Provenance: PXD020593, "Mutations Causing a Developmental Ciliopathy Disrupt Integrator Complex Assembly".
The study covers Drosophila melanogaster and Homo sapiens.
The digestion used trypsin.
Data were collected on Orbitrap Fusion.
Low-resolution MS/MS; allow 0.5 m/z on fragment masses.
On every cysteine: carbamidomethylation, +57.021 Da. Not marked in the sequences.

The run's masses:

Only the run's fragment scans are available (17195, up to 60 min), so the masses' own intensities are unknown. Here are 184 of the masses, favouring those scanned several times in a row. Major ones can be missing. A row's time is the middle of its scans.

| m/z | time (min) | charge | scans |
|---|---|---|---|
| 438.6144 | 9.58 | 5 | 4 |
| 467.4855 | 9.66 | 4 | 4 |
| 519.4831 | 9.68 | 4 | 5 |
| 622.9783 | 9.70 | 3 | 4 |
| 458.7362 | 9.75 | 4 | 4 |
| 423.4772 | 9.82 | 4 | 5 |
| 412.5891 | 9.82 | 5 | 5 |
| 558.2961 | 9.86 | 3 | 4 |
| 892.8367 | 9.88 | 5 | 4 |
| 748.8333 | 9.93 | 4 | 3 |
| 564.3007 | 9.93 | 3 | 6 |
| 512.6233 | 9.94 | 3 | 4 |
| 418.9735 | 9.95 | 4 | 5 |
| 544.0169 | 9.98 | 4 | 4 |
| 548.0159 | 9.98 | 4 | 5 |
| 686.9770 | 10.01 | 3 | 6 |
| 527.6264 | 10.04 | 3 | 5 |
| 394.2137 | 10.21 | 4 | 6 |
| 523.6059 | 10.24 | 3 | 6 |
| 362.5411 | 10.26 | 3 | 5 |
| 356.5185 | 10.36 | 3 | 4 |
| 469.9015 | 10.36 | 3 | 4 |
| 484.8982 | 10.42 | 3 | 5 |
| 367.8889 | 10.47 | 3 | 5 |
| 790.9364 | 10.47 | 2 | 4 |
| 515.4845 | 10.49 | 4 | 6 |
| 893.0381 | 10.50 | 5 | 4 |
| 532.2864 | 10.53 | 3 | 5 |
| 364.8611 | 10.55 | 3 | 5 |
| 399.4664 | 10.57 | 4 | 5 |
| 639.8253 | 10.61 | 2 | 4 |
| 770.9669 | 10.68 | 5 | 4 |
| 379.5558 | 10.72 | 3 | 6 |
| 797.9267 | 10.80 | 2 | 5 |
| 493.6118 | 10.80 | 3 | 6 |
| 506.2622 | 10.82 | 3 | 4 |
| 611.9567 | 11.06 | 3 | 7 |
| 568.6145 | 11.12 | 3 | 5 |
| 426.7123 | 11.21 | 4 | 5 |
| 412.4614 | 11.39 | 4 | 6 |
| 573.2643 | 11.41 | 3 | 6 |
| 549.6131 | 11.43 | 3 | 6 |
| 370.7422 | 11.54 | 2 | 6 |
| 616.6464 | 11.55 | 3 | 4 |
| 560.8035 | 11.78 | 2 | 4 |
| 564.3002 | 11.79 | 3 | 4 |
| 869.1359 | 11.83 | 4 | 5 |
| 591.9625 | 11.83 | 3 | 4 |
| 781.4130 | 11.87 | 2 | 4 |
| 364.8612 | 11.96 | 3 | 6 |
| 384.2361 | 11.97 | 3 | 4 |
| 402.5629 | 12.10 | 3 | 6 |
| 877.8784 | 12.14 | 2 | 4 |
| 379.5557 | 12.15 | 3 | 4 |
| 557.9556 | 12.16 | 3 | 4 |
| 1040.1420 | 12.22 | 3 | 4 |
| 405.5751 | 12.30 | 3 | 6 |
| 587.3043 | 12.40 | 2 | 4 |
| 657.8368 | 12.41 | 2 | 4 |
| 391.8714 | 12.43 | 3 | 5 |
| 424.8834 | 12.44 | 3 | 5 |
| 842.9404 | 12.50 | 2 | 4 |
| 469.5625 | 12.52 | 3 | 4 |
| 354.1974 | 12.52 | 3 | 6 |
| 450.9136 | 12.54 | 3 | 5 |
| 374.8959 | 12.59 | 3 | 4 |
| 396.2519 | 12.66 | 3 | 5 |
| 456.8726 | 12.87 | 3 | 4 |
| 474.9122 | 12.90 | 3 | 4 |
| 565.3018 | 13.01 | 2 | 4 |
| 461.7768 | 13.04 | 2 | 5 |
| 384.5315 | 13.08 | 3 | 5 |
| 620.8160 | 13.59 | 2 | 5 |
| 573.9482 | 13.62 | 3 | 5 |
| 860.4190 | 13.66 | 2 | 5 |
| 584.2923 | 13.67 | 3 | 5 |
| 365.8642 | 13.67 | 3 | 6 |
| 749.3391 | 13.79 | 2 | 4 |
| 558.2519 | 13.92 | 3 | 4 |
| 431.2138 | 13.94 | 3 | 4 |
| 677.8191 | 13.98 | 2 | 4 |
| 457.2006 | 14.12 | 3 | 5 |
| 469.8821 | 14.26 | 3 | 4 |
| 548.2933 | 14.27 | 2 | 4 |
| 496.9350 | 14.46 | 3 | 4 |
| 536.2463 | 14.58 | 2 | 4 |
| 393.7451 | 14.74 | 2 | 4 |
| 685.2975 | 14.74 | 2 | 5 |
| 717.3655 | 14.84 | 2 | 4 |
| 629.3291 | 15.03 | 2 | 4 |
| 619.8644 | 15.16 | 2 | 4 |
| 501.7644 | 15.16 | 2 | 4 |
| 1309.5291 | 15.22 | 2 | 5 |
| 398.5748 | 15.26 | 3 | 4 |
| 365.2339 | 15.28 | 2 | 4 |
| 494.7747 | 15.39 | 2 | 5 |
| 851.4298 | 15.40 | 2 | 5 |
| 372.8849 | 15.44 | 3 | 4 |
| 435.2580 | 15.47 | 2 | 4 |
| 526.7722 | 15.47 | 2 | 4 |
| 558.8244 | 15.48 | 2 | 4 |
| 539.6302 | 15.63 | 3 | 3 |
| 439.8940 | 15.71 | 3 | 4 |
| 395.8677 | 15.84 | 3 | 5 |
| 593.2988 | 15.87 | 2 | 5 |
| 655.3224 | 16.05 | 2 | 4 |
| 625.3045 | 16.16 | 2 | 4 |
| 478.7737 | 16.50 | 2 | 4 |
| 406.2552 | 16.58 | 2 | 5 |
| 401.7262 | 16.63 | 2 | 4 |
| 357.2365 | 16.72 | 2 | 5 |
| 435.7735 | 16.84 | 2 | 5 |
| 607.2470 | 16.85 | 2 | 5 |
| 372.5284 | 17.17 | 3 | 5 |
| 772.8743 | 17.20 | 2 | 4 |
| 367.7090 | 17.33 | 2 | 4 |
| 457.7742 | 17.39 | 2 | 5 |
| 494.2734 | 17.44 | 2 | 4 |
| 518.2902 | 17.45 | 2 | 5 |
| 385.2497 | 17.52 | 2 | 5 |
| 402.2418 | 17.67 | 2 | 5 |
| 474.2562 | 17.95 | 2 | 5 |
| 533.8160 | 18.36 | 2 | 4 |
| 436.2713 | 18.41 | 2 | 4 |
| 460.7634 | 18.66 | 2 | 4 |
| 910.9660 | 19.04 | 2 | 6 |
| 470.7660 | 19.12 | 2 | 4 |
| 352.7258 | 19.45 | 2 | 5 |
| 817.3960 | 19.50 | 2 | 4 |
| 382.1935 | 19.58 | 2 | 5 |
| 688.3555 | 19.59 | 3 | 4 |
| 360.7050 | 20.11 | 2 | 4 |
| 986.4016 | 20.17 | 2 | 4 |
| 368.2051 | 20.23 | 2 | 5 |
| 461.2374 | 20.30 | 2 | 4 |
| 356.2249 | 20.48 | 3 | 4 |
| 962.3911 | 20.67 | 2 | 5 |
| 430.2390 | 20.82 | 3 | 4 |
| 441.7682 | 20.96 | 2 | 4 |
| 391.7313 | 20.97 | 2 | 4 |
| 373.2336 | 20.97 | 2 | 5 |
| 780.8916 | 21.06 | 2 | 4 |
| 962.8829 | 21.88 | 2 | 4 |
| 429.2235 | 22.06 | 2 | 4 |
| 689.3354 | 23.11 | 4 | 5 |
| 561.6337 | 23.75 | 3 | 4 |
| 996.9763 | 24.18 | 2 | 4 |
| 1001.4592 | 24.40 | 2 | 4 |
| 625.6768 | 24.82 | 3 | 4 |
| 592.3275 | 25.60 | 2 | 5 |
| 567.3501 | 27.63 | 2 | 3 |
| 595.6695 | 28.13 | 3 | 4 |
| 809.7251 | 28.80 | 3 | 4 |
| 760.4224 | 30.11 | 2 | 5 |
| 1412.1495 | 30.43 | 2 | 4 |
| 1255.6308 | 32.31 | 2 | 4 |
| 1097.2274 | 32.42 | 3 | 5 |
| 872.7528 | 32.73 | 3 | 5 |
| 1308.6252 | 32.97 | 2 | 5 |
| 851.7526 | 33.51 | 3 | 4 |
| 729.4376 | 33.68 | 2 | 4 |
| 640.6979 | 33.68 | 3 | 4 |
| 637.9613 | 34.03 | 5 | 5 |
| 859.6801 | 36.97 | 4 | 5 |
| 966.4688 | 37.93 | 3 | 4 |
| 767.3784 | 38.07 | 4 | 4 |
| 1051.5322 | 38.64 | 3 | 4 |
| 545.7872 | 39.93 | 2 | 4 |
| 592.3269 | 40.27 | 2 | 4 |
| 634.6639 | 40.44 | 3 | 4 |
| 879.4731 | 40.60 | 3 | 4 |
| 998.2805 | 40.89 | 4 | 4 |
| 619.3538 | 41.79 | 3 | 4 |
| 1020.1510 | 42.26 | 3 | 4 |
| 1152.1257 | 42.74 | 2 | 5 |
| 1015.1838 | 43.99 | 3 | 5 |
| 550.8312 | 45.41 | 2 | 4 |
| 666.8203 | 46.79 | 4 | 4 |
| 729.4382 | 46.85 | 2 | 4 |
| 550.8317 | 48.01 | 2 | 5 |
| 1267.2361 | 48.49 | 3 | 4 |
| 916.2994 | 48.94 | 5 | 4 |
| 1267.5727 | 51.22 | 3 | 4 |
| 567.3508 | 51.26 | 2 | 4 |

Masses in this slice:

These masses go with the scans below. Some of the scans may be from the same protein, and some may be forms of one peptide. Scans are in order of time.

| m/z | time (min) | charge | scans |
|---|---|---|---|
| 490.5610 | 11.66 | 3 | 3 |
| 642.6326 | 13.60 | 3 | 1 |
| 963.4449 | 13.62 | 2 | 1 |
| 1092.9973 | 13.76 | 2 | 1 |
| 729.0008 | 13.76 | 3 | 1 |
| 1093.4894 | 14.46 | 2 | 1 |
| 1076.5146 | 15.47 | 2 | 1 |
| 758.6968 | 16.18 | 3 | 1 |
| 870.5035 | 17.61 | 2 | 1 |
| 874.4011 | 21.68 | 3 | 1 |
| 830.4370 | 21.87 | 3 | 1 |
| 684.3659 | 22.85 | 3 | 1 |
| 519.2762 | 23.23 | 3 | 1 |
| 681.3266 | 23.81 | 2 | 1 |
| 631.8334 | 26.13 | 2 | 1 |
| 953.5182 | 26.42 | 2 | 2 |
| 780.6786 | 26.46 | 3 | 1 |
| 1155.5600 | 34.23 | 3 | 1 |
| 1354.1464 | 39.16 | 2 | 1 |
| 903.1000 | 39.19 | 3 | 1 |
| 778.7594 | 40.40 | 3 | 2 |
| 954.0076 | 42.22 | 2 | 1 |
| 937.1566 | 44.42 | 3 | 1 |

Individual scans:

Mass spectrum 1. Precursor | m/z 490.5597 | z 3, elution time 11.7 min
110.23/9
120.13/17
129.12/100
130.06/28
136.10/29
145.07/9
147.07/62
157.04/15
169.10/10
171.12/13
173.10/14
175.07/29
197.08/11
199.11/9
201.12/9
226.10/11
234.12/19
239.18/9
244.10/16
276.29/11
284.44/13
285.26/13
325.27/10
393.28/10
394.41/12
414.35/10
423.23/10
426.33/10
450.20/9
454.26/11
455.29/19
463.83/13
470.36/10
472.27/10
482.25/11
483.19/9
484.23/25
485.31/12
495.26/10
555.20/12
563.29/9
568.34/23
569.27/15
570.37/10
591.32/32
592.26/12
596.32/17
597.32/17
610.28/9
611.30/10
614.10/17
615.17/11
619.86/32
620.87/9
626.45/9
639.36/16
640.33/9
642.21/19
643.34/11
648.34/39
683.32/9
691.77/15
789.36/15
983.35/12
ID: SSGGPTGHFSTGYSK, 99%
Source protein: Eukaryotic translation initiation factor 4 gamma 2 (dNAT1, Q5KTT4)
Identified fragments: 129.12 = y1-H2O, 147.07 = y1, 648.34 = y13++, 619.86 = y12++, 591.32 = y11++, 175.07 = b2, 136.10 = immonium Y, 642.21 = y6, 234.12 = y2, 120.13 = immonium F, 157.04 = b2-H2O, 691.77 = y14++, 789.36 = y7, 463.83 = y8++, 983.35 = y9, 555.20 = y5, 454.26 = y4, 199.11 = y3++

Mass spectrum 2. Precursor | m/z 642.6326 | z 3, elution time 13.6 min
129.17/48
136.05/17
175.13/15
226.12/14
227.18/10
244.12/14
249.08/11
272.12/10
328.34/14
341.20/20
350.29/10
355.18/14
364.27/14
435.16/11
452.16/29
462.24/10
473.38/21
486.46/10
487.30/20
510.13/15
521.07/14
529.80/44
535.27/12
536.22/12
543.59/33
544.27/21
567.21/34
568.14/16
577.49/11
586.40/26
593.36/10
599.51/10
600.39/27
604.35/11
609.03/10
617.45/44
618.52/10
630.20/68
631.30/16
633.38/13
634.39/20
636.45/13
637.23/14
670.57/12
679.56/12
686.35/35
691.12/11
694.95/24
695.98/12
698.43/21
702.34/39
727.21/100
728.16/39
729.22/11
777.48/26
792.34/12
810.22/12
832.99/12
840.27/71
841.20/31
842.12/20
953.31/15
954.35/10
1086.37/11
ID: DKEHGKDYLLCDYNR, 99%
Source protein: F-actin-capping protein subunit beta (cpb, P48603)
Identified fragments: 727.21 = y5, 840.27 = y6, 728.16 = y5 iso1, 567.21 = y4 or b5, 543.59 = b9++, 841.20 = y6 iso1, 452.16 = y3, 600.39 = b10++, 777.48 = y12++, 487.30 = b8++, 136.05 = immonium Y, 953.31 = y7, 175.13 = y1, 510.13 = b4, 244.12 = b2, 364.27 = y5++, 792.34 = b7-H2O, 435.16 = y3-NH3, 1086.37 = b9, 272.12 = y2-NH3, 954.35 = y7 iso1

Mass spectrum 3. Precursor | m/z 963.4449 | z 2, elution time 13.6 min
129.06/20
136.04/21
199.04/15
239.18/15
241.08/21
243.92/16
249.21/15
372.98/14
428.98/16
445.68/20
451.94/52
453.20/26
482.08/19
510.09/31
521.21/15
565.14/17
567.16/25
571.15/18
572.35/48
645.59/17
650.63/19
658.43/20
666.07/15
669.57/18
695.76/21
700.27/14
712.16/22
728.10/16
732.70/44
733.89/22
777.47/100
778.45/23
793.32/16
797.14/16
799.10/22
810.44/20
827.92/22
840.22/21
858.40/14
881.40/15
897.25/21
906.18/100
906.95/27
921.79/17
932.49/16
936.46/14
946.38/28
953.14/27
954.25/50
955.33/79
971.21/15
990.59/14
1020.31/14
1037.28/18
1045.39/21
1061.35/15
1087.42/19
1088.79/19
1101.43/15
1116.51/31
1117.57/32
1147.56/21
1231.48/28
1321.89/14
The same neutral mass as scan 2, in a different charge state and at about the same time. Shared peaks include scan 2's b2, b4, y3, y6, y7 and y12++.
ID: DKEHGKDYLLCDYNR, 99%
Source protein: F-actin-capping protein subunit beta (cpb, P48603)
Identified fragments: 906.18 = y14++, 777.47 = y12++, 451.94 = y3, 954.25 = parent-H2O++, 510.09 = b4, 1116.51 = y8, 1231.48 = y9, 953.14 = y7, 567.16 = y4 or b5, 840.22 = y6, 136.04 = immonium Y, 810.44 = b7 or b13-H2O++, 482.08 = a4, 243.92 = b2, 793.32 = b7-NH3, 372.98 = b3

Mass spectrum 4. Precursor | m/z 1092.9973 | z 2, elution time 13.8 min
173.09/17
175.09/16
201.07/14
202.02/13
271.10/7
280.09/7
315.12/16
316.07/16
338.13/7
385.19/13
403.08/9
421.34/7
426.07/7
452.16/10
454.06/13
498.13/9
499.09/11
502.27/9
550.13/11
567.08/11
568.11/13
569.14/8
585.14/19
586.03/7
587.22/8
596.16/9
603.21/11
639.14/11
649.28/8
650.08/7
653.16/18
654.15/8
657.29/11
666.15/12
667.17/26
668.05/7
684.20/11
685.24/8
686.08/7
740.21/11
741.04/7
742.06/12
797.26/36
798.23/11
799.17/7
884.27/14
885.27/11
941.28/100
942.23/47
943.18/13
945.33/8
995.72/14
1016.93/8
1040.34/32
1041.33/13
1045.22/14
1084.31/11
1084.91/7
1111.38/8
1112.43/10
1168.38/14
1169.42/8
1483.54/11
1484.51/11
ID: SINSNSVGGGGSGAVGSGSGGSNYR, 99%
Source protein: Eukaryotic translation initiation factor 4 gamma 2 (dNAT1, Q5KTT4)
Identified fragments: 941.28 = y10, 942.23 = y10 iso1, 797.26 = y8, 1040.34 = y11, 585.14 = b6-H2O, 653.16 = y6, 173.09 = a2, 175.09 = y1, 315.12 = b3, 201.07 = b2, 1168.38 = y13, 884.27 = y9, 385.19 = b4-NH3, 1041.33 = y11 iso1, 499.09 = b5-NH3, 1484.51 = y18 iso1, 603.21 = b6, 1483.54 = y18, 684.20 = b7-H2O, 740.21 = y7, 452.16 = y3, 596.16 = y5, 498.13 = b5-H2O, 1169.42 = y13 iso1, 1111.38 = y12, 654.15 = y6 iso1, 338.13 = y2, 1084.91 = parent-NH3++

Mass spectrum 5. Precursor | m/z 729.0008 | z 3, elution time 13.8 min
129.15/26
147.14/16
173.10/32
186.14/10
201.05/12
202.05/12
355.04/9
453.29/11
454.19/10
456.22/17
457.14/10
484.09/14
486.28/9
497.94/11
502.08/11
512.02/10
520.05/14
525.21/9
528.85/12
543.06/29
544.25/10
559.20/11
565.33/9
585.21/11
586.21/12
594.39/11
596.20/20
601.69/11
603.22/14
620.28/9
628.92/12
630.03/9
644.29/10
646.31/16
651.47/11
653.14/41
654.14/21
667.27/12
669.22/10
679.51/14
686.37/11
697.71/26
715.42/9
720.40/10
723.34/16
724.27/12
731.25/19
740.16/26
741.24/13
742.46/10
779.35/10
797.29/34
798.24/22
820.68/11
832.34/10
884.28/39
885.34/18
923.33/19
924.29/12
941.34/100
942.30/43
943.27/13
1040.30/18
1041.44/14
Same neutral mass as scan 4, at another charge and at about the same time. The peaks in common include scan 4's b6, y5, y6, y7, y8, y9, y10 and y11.
ID: SINSNSVGGGGSGAVGSGSGGSNYR, 90%
Source protein: Eukaryotic translation initiation factor 4 gamma 2 (dNAT1, Q5KTT4)
Identified fragments: 941.34 = y10, 942.30 = y10 iso1, 653.14 = y6, 884.28 = y9, 797.29 = y8, 173.10 = a2, 740.16 = y7, 654.14 = y6 iso1, 596.20 = y5, 731.25 = a8, 923.33 = y10-H2O, 1040.30 = y11, 885.34 = y9 iso1, 1041.44 = y11 iso1, 603.22 = b6, 201.05 = b2, 586.21 = b6-NH3, 528.85 = b13-H2O++, 651.47 = b16++, 585.21 = b6-H2O or y13++

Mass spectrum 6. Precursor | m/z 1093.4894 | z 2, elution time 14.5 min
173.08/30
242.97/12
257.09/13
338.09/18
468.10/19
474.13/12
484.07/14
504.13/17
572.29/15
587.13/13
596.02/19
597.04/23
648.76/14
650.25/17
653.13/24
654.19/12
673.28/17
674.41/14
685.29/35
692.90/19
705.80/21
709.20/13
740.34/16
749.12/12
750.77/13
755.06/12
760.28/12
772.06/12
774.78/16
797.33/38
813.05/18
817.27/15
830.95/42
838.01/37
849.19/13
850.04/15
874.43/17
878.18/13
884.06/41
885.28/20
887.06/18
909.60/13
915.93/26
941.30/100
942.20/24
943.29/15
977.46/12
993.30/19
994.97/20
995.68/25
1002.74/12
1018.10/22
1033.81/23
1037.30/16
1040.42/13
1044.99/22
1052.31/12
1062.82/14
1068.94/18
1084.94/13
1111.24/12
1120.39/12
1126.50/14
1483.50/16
Relative to scan 5, this peptide measures about 0.98 Da heavier. Shared peaks include scan 5's y5, y6, y7, y8, y9, y10 and y11.
ID: SIN[Deamidated]SNSVGGGGSGAVGSGSGGSNYR, 55%; alternatively SINSN[Deamidated]SVGGGGSGAVGSGSGGSNYR, 35%
The site of the modification is ambiguous.
Source protein: Eukaryotic translation initiation factor 4 gamma 2 (dNAT1, Q5KTT4)
Identified fragments (top candidate): 941.30 = y10, 884.06 = y9, 797.33 = y8, 685.29 = y16++ or b7-H2O, 173.08 = a2, 653.13 = y6, 942.20 = y10 iso1, 1018.10 = b12, 993.30 = y23++, 596.02 = y5, 338.09 = y2, 874.43 = b10, 1483.50 = y18, 740.34 = y7, 817.27 = b9, 1040.42 = y11, 587.13 = b6-NH3, 654.19 = y6 iso1, 1111.24 = y12, 760.28 = b8

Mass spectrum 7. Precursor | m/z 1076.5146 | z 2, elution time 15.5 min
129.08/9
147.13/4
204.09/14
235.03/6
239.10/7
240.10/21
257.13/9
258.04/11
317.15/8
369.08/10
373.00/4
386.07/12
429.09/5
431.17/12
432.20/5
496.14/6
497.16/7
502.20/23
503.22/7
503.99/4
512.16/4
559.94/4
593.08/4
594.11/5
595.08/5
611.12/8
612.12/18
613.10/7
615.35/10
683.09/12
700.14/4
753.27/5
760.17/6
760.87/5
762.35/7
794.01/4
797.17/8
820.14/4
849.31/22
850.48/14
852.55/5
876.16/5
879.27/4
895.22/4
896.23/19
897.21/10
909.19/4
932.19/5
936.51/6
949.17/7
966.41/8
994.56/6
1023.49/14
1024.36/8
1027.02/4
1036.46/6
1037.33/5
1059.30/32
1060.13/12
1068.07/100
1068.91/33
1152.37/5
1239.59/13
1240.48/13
ID: QQEQDANVSESSPHIANIGK, 99%
Source protein: F-actin-capping protein subunit beta (cpb, P48603)
Identified fragments: 502.20 = y5, 849.31 = y8, 240.10 = b2-NH3, 896.23 = b8-NH3, 612.12 = b5-NH3, 204.09 = y2, 1023.49 = y10, 850.48 = y8 iso1, 1239.59 = y12, 683.09 = b6-NH3, 386.07 = b3, 431.17 = y4, 615.35 = y6, 369.08 = b3-NH3, 897.21 = b8-NH3 iso1, 129.08 = y1-H2O, 257.13 = b2, 1024.36 = y10 iso1, 317.15 = y3, 611.12 = b5-H2O, 797.17 = b7-NH3, 503.22 = y5 iso1, 613.10 = b5-NH3 iso1, 497.16 = b4-NH3, 762.35 = y15++, 239.10 = b2-H2O, 936.51 = y9, 496.14 = b4-H2O, 147.13 = y1, 512.16 = y10++, 700.14 = b6

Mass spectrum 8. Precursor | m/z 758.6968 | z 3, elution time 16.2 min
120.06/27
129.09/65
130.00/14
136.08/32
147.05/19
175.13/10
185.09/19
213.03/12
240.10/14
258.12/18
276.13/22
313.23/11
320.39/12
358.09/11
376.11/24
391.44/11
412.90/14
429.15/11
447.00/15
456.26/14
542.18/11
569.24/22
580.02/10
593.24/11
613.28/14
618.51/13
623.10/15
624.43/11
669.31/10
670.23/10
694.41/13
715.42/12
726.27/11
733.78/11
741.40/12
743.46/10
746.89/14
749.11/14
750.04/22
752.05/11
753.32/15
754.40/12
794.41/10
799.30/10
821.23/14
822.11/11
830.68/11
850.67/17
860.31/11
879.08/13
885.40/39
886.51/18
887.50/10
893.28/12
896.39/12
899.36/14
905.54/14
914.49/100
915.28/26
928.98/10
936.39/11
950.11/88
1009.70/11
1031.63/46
ID: DPYAGAGRPSTSGSASQDLSPPR, 99%
Source protein: Protein hairless (H, Q02308)
Identified fragments: 914.49 = y19++, 950.11 = y20++, 1031.63 = y21++, 885.40 = b9, 136.08 = immonium Y, 376.11 = b3, 569.24 = y5, 185.09 = a2 or y3++, 886.51 = b9 iso1, 850.67 = y17++, 447.00 = b4, 899.36 = y8, 456.26 = y4, 213.03 = b2, 358.09 = b3-H2O, 429.15 = b4-H2O, 175.13 = y1, 794.41 = y7-H2O

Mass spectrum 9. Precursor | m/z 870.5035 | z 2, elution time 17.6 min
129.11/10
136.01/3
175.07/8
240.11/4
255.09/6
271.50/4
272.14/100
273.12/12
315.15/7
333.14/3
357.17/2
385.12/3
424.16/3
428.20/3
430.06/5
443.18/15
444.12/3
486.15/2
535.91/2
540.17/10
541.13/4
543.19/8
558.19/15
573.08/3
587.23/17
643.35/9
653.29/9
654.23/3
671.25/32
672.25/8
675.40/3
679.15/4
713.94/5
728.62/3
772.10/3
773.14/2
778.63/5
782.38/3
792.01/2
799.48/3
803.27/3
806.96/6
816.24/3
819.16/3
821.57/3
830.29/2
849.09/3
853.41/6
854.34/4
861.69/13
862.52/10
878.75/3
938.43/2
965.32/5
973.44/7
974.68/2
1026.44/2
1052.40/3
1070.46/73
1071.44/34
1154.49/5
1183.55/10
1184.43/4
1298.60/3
ID: not identified

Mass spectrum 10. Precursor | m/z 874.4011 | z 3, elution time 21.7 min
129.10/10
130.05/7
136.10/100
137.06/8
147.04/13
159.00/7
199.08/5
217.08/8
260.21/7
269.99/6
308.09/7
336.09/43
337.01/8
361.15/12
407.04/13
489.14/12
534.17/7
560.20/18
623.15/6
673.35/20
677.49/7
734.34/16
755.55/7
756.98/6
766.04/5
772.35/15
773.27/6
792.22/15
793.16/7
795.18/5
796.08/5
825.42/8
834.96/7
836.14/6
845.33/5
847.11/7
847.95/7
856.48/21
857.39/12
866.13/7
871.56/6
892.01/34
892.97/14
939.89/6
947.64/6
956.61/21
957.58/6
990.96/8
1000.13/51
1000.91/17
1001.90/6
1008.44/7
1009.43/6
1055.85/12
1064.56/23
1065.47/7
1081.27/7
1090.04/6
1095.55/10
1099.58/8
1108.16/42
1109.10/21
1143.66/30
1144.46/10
ID: DGYASESEAEDDEQSHVVLAQTLK, 99%
Source protein: Protein Peter pan (ppan, Q9VDE5)
Identified fragments: 136.10 = immonium Y, 1000.13 = y18++, 336.09 = b3, 1108.16 = y20++, 892.01 = y16++, 1143.66 = y21++, 1064.56 = y19++, 856.48 = y15++, 956.61 = y17++, 673.35 = y6, 560.20 = y5, 734.34 = y13++, 772.35 = y7, 792.22 = y14++, 407.04 = b4, 147.04 = y1, 489.14 = y4, 1055.85 = y19-NH3++ or y19-H2O++, 361.15 = y3, 1095.55 = y10, 129.10 = y1-H2O, 990.96 = y18-H2O++, 1008.44 = y9, 308.09 = a3, 260.21 = y2, 773.27 = y7 iso1, 623.15 = b6, 871.56 = y8, 1009.43 = y9 iso1

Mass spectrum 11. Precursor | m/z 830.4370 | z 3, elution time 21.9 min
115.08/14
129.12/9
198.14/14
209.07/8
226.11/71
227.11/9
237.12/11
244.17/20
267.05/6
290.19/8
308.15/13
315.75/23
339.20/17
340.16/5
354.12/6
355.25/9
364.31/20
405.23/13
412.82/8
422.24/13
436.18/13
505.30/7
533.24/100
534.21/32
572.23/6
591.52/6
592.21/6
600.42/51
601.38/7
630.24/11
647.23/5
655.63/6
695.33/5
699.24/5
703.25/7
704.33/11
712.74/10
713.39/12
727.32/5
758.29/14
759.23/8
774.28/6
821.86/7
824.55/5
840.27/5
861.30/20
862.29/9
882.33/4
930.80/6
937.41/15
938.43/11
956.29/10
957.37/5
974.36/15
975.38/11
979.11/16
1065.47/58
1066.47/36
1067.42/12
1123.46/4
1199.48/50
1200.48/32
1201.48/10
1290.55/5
ID: HVAPQPPPLQPQPQLSAMAEQPK, 99%
Source protein: E3 ubiquitin-protein ligase Hakai (Hakai, M9PBE2)
Identified fragments: 533.24 = b5 or b10++, 226.11 = y2-H2O, 1065.47 = b10, 600.42 = y11++, 1199.48 = y11, 1066.47 = b10 iso1, 1200.48 = y11 iso1, 315.75 = b6++, 861.30 = y8, 364.31 = b7++, 244.17 = y2, 979.11 = y18++, 937.41 = b9, 974.36 = y9, 758.29 = b14++, 308.15 = b3, 405.23 = b4, 938.43 = b9 iso1, 975.38 = y9 iso1, 237.12 = b2, 630.24 = b6, 712.74 = y13++, 956.29 = y9-H2O, 862.29 = y8 iso1, 209.07 = a2, 412.82 = b8++, 290.19 = b3-H2O, 703.25 = y6, 354.12 = y3-H2O, 774.28 = y7, 572.23 = y5, 267.05 = b5++, 1290.55 = b12, 727.32 = b7, 1123.46 = b21++, 882.33 = y16++

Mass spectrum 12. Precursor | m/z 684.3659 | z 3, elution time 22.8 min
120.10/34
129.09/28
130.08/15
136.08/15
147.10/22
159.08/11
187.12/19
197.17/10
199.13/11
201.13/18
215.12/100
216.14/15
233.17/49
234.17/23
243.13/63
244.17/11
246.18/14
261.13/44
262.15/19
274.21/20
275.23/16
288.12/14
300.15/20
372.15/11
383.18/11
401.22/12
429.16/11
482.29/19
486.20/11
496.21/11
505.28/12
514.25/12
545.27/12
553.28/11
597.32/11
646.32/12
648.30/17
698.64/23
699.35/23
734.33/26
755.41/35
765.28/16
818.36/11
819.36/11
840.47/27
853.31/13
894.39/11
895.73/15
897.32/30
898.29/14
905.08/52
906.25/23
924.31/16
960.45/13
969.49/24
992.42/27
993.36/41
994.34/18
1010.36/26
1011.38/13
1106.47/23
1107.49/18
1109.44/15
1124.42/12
ID: IEEGLLTGEVLYHDHVVK, 99%
Source protein: Protein Peter pan (ppan, Q9VDE5)
Identified fragments: 215.12 = a2, 243.13 = b2, 905.08 = y16++, 993.36 = y8-NH3, 755.41 = y13++, 897.32 = y7, 129.09 = y1-H2O, 840.47 = y15++, 992.42 = y8-H2O, 734.33 = y6, 1010.36 = y8, 969.49 = y17++, 699.35 = y12++, 147.10 = y1, 482.29 = y4, 994.34 = y8-NH3 iso1, 648.30 = y11++, 1109.44 = y9, 136.08 = immonium Y, 898.29 = y7 iso1, 246.18 = y2, 1011.38 = y8 iso1, 597.32 = y5, 372.15 = b3, 429.16 = b4

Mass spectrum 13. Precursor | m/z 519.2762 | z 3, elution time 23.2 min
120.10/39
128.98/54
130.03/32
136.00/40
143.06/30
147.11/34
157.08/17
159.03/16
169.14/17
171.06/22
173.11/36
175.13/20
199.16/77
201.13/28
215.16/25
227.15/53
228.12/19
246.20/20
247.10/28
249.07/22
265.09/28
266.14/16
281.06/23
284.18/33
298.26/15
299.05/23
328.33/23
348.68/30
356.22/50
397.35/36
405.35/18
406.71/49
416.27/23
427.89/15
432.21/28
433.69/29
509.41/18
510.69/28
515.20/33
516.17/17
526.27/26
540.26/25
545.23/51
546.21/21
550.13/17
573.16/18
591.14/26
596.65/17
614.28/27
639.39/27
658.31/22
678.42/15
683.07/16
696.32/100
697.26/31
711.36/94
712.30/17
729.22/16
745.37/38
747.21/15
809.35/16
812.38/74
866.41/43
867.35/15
ID: M[Oxidation]TDLGGVGLGLELHK, 99%
Source protein: E3 ubiquitin-protein ligase Hakai (Hakai, M9PBE2)
Identified fragments: 696.32 = y6, 199.16 = y3++, 866.41 = y8, 120.10 = a1, 397.35 = y3, 147.11 = y1, 284.18 = y2, 697.26 = y6 iso1, 348.68 = y6++, 433.69 = y8++, 639.39 = y5, 591.14 = b6, 526.27 = y4, 540.26 = y11++, 249.07 = b2, 573.16 = b6-H2O, 405.35 = y7++, 809.35 = y7, 867.35 = y8 iso1, 747.21 = b8, 678.42 = y6-H2O

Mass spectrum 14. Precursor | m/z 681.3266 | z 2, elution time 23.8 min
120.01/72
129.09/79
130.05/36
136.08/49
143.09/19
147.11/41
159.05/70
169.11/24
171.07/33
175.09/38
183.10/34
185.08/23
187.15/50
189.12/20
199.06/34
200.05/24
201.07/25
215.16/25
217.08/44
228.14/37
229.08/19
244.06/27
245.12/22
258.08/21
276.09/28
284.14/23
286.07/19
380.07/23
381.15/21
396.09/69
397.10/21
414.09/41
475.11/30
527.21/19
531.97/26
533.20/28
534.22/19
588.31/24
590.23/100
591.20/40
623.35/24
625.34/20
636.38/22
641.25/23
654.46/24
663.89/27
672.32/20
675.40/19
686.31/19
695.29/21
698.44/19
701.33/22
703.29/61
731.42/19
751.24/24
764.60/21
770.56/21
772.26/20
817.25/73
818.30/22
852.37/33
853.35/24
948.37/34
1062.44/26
ID: [Gln->pyro-Glu]-QGSGTMNLGGSLTR, 99%
Source protein: F-actin-capping protein subunit beta (cpb, P48603)
Identified fragments: 590.23 = y6, 817.25 = y8, 396.09 = b5-H2O, 703.29 = y7, 414.09 = b5, 591.20 = y6 iso1, 175.09 = y1, 228.14 = a3, 948.37 = y9, 276.09 = y2, 533.20 = y5, 169.11 = b2, 641.25 = b7-H2O, 818.30 = y8 iso1, 258.08 = y2-H2O, 672.32 = parent-H2O++, 772.26 = b8, 686.31 = y7-NH3

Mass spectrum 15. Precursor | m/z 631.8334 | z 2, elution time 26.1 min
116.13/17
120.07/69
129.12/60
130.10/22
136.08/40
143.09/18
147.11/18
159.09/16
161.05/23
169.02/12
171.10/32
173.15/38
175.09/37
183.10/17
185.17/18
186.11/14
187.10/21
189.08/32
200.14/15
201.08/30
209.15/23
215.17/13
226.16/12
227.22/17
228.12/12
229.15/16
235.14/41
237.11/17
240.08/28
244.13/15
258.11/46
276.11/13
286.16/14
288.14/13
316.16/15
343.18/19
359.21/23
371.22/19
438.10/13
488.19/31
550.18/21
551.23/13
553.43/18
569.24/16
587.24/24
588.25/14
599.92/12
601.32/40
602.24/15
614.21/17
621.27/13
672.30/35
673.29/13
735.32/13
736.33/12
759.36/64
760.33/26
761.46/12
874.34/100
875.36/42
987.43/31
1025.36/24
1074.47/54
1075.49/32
ID: STSLDSALEALR, 99%
Source protein: DNA polymerase delta subunit 2 (PolD2, Q9W088)
Identified fragments: 874.34 = y8, 759.36 = y7, 1074.47 = y10, 258.11 = b3-H2O, 875.36 = y8 iso1, 601.32 = y5, 175.09 = y1, 672.30 = y6, 1075.49 = y10 iso1, 189.08 = b2, 987.43 = y9, 488.19 = y4, 760.33 = y7 iso1, 161.05 = a2, 359.21 = y3, 371.22 = b4-H2O or y7-H2O++, 602.24 = y5 iso1, 276.11 = b3, 288.14 = y2, 673.29 = y6 iso1

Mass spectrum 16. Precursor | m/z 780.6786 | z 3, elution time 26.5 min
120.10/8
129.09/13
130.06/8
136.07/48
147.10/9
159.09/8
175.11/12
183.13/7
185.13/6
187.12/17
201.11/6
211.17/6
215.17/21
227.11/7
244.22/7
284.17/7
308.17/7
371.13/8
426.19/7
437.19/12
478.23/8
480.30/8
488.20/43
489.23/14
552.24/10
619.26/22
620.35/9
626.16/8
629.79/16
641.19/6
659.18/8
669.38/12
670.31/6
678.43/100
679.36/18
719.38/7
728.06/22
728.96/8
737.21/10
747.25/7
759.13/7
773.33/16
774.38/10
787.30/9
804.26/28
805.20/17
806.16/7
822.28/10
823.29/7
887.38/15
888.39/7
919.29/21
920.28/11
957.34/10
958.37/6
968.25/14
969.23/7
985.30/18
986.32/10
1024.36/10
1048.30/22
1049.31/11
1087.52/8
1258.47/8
ID: SPWSNSYYPPLEDGQMPSER, 99%
Source protein: F-actin-capping protein subunit beta (cpb, P48603)
Identified fragments: 678.43 = y12++, 136.07 = immonium Y, 488.20 = y4, 804.26 = y7, 1048.30 = y9, 619.26 = y5, 919.29 = y8, 985.30 = b8 or y17++, 629.79 = y11++, 968.25 = b8-NH3, 489.23 = y4 iso1, 669.38 = y12-H2O++, 175.11 = y1, 1049.31 = y9 iso1, 920.28 = y8 iso1, 957.34 = a8, 822.28 = b7, 620.35 = y5 iso1, 787.30 = y7-NH3, 371.13 = b3, 1258.47 = y11, 659.18 = b6, 159.09 = immonium W, 747.25 = y6, 969.23 = b8-NH3 iso1, 185.13 = b2, 641.19 = b6-H2O

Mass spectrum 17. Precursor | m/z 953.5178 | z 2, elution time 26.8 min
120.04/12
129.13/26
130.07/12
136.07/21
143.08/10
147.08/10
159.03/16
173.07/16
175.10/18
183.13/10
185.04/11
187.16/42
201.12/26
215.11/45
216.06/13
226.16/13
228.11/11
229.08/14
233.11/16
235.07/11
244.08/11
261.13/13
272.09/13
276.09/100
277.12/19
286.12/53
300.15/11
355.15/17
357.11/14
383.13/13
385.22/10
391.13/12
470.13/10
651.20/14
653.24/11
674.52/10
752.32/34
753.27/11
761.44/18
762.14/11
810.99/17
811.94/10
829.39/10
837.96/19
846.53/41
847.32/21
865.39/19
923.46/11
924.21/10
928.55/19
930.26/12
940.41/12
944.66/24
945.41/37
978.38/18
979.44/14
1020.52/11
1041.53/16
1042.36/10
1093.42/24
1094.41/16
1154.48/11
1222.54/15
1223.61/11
ID: TIAVGNKEDLITFIDTR, 99%
Source protein: FI07663p (tex, Q9VHT2)
Identified fragments: 276.09 = y2, 286.12 = b3, 215.11 = b2, 187.16 = a2, 846.53 = y15++, 945.41 = parent-NH3++, 752.32 = y6, 1093.42 = y9, 944.66 = parent-H2O++, 865.39 = y7, 928.55 = b9, 978.38 = y8, 761.44 = y13++, 175.10 = y1, 810.99 = y14++, 1041.53 = b10, 1094.41 = y9 iso1, 1222.54 = y10, 979.44 = y8 iso1, 357.11 = a4, 651.20 = y5, 391.13 = y3, 120.04 = immonium F, 1154.48 = b11, 1223.61 = y10 iso1, 753.27 = y6 iso1, 385.22 = b4, 1042.36 = b10 iso1

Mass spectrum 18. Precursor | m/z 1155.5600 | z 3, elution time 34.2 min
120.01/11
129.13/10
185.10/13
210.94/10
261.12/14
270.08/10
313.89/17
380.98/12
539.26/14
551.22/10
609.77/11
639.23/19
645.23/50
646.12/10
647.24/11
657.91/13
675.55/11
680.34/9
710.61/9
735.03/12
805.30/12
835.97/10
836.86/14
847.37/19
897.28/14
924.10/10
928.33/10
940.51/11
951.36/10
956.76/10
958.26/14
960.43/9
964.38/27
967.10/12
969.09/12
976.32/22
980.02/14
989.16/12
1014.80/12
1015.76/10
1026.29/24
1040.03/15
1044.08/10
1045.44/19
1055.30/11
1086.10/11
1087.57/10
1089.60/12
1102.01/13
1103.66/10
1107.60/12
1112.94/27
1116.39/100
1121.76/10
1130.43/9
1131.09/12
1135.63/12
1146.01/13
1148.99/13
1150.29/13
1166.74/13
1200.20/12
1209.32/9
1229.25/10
ID: CTLTWGHVAPTAPDTLACYPYIESDPFILR, 90%
Source protein: DNA polymerase delta subunit 2 (PolD2, Q9W088)
Identified fragments: 645.23 = y5, 1026.29 = b9, 976.32 = y8, 847.37 = y7, 836.86 = y13++, 897.28 = b17++, 958.26 = y8-H2O, 1089.60 = y9, 120.01 = immonium F, 646.12 = y5 iso1, 270.08 = y2-H2O

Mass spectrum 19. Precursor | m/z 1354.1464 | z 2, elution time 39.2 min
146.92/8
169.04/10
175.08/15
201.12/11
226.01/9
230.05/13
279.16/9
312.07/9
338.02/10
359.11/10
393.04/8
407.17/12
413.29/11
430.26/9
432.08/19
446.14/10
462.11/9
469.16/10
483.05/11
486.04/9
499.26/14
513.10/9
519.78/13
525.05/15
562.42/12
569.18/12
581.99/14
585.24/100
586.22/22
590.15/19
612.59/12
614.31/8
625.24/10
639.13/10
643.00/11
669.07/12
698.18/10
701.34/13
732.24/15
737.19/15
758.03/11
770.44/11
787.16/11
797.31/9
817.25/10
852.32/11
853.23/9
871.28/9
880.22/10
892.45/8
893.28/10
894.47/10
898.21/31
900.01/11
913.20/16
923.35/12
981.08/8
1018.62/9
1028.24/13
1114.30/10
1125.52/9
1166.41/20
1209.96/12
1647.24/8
ID: TQANANDTVQAVSQLDQWFASWAR, 90%
Source protein: DNA polymerase delta subunit 2 (PolD2, Q9W088)
Identified fragments: 898.21 = b9-NH3, 1166.41 = y9, 432.08 = y3, 590.15 = y5, 737.19 = y6, 175.08 = y1, 230.05 = b2, 923.35 = y7, 1114.30 = b11, 469.16 = b5-NH3, 698.18 = b7-NH3, 797.31 = y13++, 486.04 = b5

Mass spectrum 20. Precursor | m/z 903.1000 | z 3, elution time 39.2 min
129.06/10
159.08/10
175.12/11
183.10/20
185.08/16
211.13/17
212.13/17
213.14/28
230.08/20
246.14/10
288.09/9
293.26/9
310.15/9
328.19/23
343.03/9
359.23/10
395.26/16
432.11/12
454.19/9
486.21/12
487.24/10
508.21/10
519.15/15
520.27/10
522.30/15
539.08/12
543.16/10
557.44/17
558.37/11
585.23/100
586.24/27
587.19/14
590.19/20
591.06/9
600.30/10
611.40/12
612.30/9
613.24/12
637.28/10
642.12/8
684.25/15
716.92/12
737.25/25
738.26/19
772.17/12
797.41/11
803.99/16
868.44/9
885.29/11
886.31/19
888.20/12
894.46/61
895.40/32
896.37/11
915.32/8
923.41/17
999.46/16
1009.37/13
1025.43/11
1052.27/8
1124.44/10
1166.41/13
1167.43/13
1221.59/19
Same neutral mass as scan 19, at another charge and at about the same time. The peaks in common include that scan's b5, y1, y3, y5, y6, y7, y9 and y13++.
ID: TQANANDTVQAVSQLDQWFASWAR, 99%
Source protein: DNA polymerase delta subunit 2 (PolD2, Q9W088)
Identified fragments: 737.25 = y6, 590.19 = y5, 230.08 = b2, 923.41 = y7, 519.15 = y4, 1166.41 = y9, 486.21 = b5, 432.11 = y3, 797.41 = y13++, 175.12 = y1, 600.30 = b6, 246.14 = y2, 159.08 = immonium W, 591.06 = y5 iso1, 915.32 = b9

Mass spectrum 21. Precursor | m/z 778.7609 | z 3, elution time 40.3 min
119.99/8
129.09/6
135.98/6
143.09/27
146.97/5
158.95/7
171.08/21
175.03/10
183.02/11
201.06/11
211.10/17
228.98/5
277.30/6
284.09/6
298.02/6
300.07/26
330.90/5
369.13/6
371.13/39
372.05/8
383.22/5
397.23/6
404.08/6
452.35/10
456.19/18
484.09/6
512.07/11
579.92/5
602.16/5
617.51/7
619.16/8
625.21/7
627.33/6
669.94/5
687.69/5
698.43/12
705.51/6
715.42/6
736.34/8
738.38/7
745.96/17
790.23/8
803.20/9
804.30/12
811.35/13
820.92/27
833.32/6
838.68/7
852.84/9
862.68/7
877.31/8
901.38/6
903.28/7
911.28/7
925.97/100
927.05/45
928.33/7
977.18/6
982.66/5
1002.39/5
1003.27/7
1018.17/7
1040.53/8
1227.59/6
ID: GLEAIPLSVDLWIHYLMHVK, 99%
Source protein: Pre-mRNA-processing factor 39 (Prp39, Q7KRW8)
Identified fragments: 925.97 = y15++, 371.13 = b4, 820.92 = y13++, 143.09 = a2, 300.07 = b3, 171.08 = b2, 456.19 = a5, 1040.53 = y8, 877.31 = y14++, 372.05 = b4 iso1, 790.23 = y6, 158.95 = immonium W, 1018.17 = y17++, 484.09 = b5, 129.09 = y1-H2O, 627.33 = y5, 135.98 = immonium Y, 383.22 = y3, 146.97 = y1, 982.66 = y16++

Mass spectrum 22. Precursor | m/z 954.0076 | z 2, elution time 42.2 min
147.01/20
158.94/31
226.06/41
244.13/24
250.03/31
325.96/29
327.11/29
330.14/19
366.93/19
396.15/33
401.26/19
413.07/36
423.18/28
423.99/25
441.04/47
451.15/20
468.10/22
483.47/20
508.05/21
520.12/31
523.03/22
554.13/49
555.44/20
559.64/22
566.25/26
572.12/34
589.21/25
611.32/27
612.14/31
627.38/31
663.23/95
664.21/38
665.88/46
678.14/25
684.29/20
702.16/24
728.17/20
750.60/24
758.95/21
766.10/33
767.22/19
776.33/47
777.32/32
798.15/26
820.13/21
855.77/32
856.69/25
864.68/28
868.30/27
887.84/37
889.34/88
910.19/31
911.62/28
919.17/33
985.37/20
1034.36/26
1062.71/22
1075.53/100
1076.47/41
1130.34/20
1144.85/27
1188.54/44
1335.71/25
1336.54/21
ID: ENTNIFLWLLPDIYR, 99%
Source protein: Integrator complex subunit 3 (IntS3, Q7PLS8)
Identified fragments: 1075.53 = y8, 663.23 = y5, 889.34 = y7, 554.13 = b5-H2O, 776.33 = y6, 441.04 = b4-H2O, 1188.54 = y9, 1076.47 = y8 iso1, 226.06 = b2-H2O, 664.21 = y5 iso1, 572.12 = b5, 158.94 = immonium W, 327.11 = b3-H2O, 566.25 = y4, 1335.71 = y10, 702.16 = b6-NH3, 244.13 = b2, 1336.54 = y10 iso1, 451.15 = y3

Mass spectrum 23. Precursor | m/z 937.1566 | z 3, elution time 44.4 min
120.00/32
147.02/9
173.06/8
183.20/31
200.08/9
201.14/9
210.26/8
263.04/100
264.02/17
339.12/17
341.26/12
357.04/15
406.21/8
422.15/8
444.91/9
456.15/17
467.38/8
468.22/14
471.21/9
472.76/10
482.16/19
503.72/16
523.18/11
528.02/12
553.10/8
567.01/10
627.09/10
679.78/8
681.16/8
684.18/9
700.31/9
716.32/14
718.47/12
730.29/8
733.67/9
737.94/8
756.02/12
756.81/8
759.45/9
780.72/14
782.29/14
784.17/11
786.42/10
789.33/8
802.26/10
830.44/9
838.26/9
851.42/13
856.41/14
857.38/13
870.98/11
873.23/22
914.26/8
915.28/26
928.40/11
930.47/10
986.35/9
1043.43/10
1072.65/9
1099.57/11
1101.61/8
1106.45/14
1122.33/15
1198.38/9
ID: NLIDLIDLAPDLCEDLLSSVDQPLK, 90%
Source protein: F-actin-capping protein subunit beta (cpb, P48603)
Identified fragments: 915.28 = y16++, 873.23 = y8, 456.15 = b4, 339.12 = y3-H2O, 357.04 = y3, 856.41 = y8-NH3 or b15++, 468.22 = y4-NH3, 1099.57 = y10, 786.42 = y7, 147.02 = y1, 733.67 = b13++, 986.35 = y9, 200.08 = a2, 789.33 = b14-H2O++, 467.38 = y4-H2O

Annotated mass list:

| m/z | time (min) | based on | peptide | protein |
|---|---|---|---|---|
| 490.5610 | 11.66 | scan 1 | SSGGPTGHFSTGYSK | dNAT1 |
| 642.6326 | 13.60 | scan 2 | DKEHGKDYLLCDYNR | cpb |
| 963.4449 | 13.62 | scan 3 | DKEHGKDYLLCDYNR | cpb |
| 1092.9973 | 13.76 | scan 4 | SINSNSVGGGGSGAVGSGSGGSNYR | dNAT1 |
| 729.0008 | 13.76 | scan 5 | SINSNSVGGGGSGAVGSGSGGSNYR | dNAT1 |
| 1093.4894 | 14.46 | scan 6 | SIN[Deamidated]SNSVGGGGSGAVGSGSGGSNYR (site uncertain) | dNAT1 |
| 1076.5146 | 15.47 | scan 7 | QQEQDANVSESSPHIANIGK | cpb |
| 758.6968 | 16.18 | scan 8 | DPYAGAGRPSTSGSASQDLSPPR | H |
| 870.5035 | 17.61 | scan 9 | no label | - |
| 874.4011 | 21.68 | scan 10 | DGYASESEAEDDEQSHVVLAQTLK | ppan |
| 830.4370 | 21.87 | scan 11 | HVAPQPPPLQPQPQLSAMAEQPK | Hakai |
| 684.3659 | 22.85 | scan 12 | IEEGLLTGEVLYHDHVVK | ppan |
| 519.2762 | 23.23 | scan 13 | M[Oxidation]TDLGGVGLGLELHK | Hakai |
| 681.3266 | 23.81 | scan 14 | [Gln->pyro-Glu]-QGSGTMNLGGSLTR | cpb |
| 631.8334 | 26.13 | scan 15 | STSLDSALEALR | PolD2 |
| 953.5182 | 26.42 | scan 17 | TIAVGNKEDLITFIDTR | tex |
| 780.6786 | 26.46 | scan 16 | SPWSNSYYPPLEDGQMPSER | cpb |
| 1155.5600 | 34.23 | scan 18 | CTLTWGHVAPTAPDTLACYPYIESDPFILR | PolD2 |
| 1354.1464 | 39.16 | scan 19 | TQANANDTVQAVSQLDQWFASWAR | PolD2 |
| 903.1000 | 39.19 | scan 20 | TQANANDTVQAVSQLDQWFASWAR | PolD2 |
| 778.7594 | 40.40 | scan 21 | GLEAIPLSVDLWIHYLMHVK | Prp39 |
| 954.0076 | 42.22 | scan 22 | ENTNIFLWLLPDIYR | IntS3 |
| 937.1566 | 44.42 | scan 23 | NLIDLIDLAPDLCEDLLSSVDQPLK | cpb |

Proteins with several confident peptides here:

- Scans 1, 4, 5 and 6: 2 peptides of Eukaryotic translation initiation factor 4 gamma 2 (dNAT1, Q5KTT4). These scans cover residues 228-242 and 327-351 of its 1526 residues.
- Scans 2, 3, 7, 14, 16 and 23: 5 peptides of F-actin-capping protein subunit beta (cpb, P48603). These scans cover residues 24-48, 52-66, 73-92 and 182-215 of its 276 residues.
- Scans 10 and 12: 2 peptides of Protein Peter pan (ppan, Q9VDE5). These scans cover residues 233-256 and 284-301 of its 460 residues.
- Scans 11 and 13: 2 peptides of E3 ubiquitin-protein ligase Hakai (Hakai, M9PBE2). These scans cover residues 264-301 of its 473 residues.
- Scans 15, 18, 19 and 20: 3 peptides of DNA polymerase delta subunit 2 (PolD2, Q9W088). These scans cover residues 239-262 and 329-370 of its 431 residues.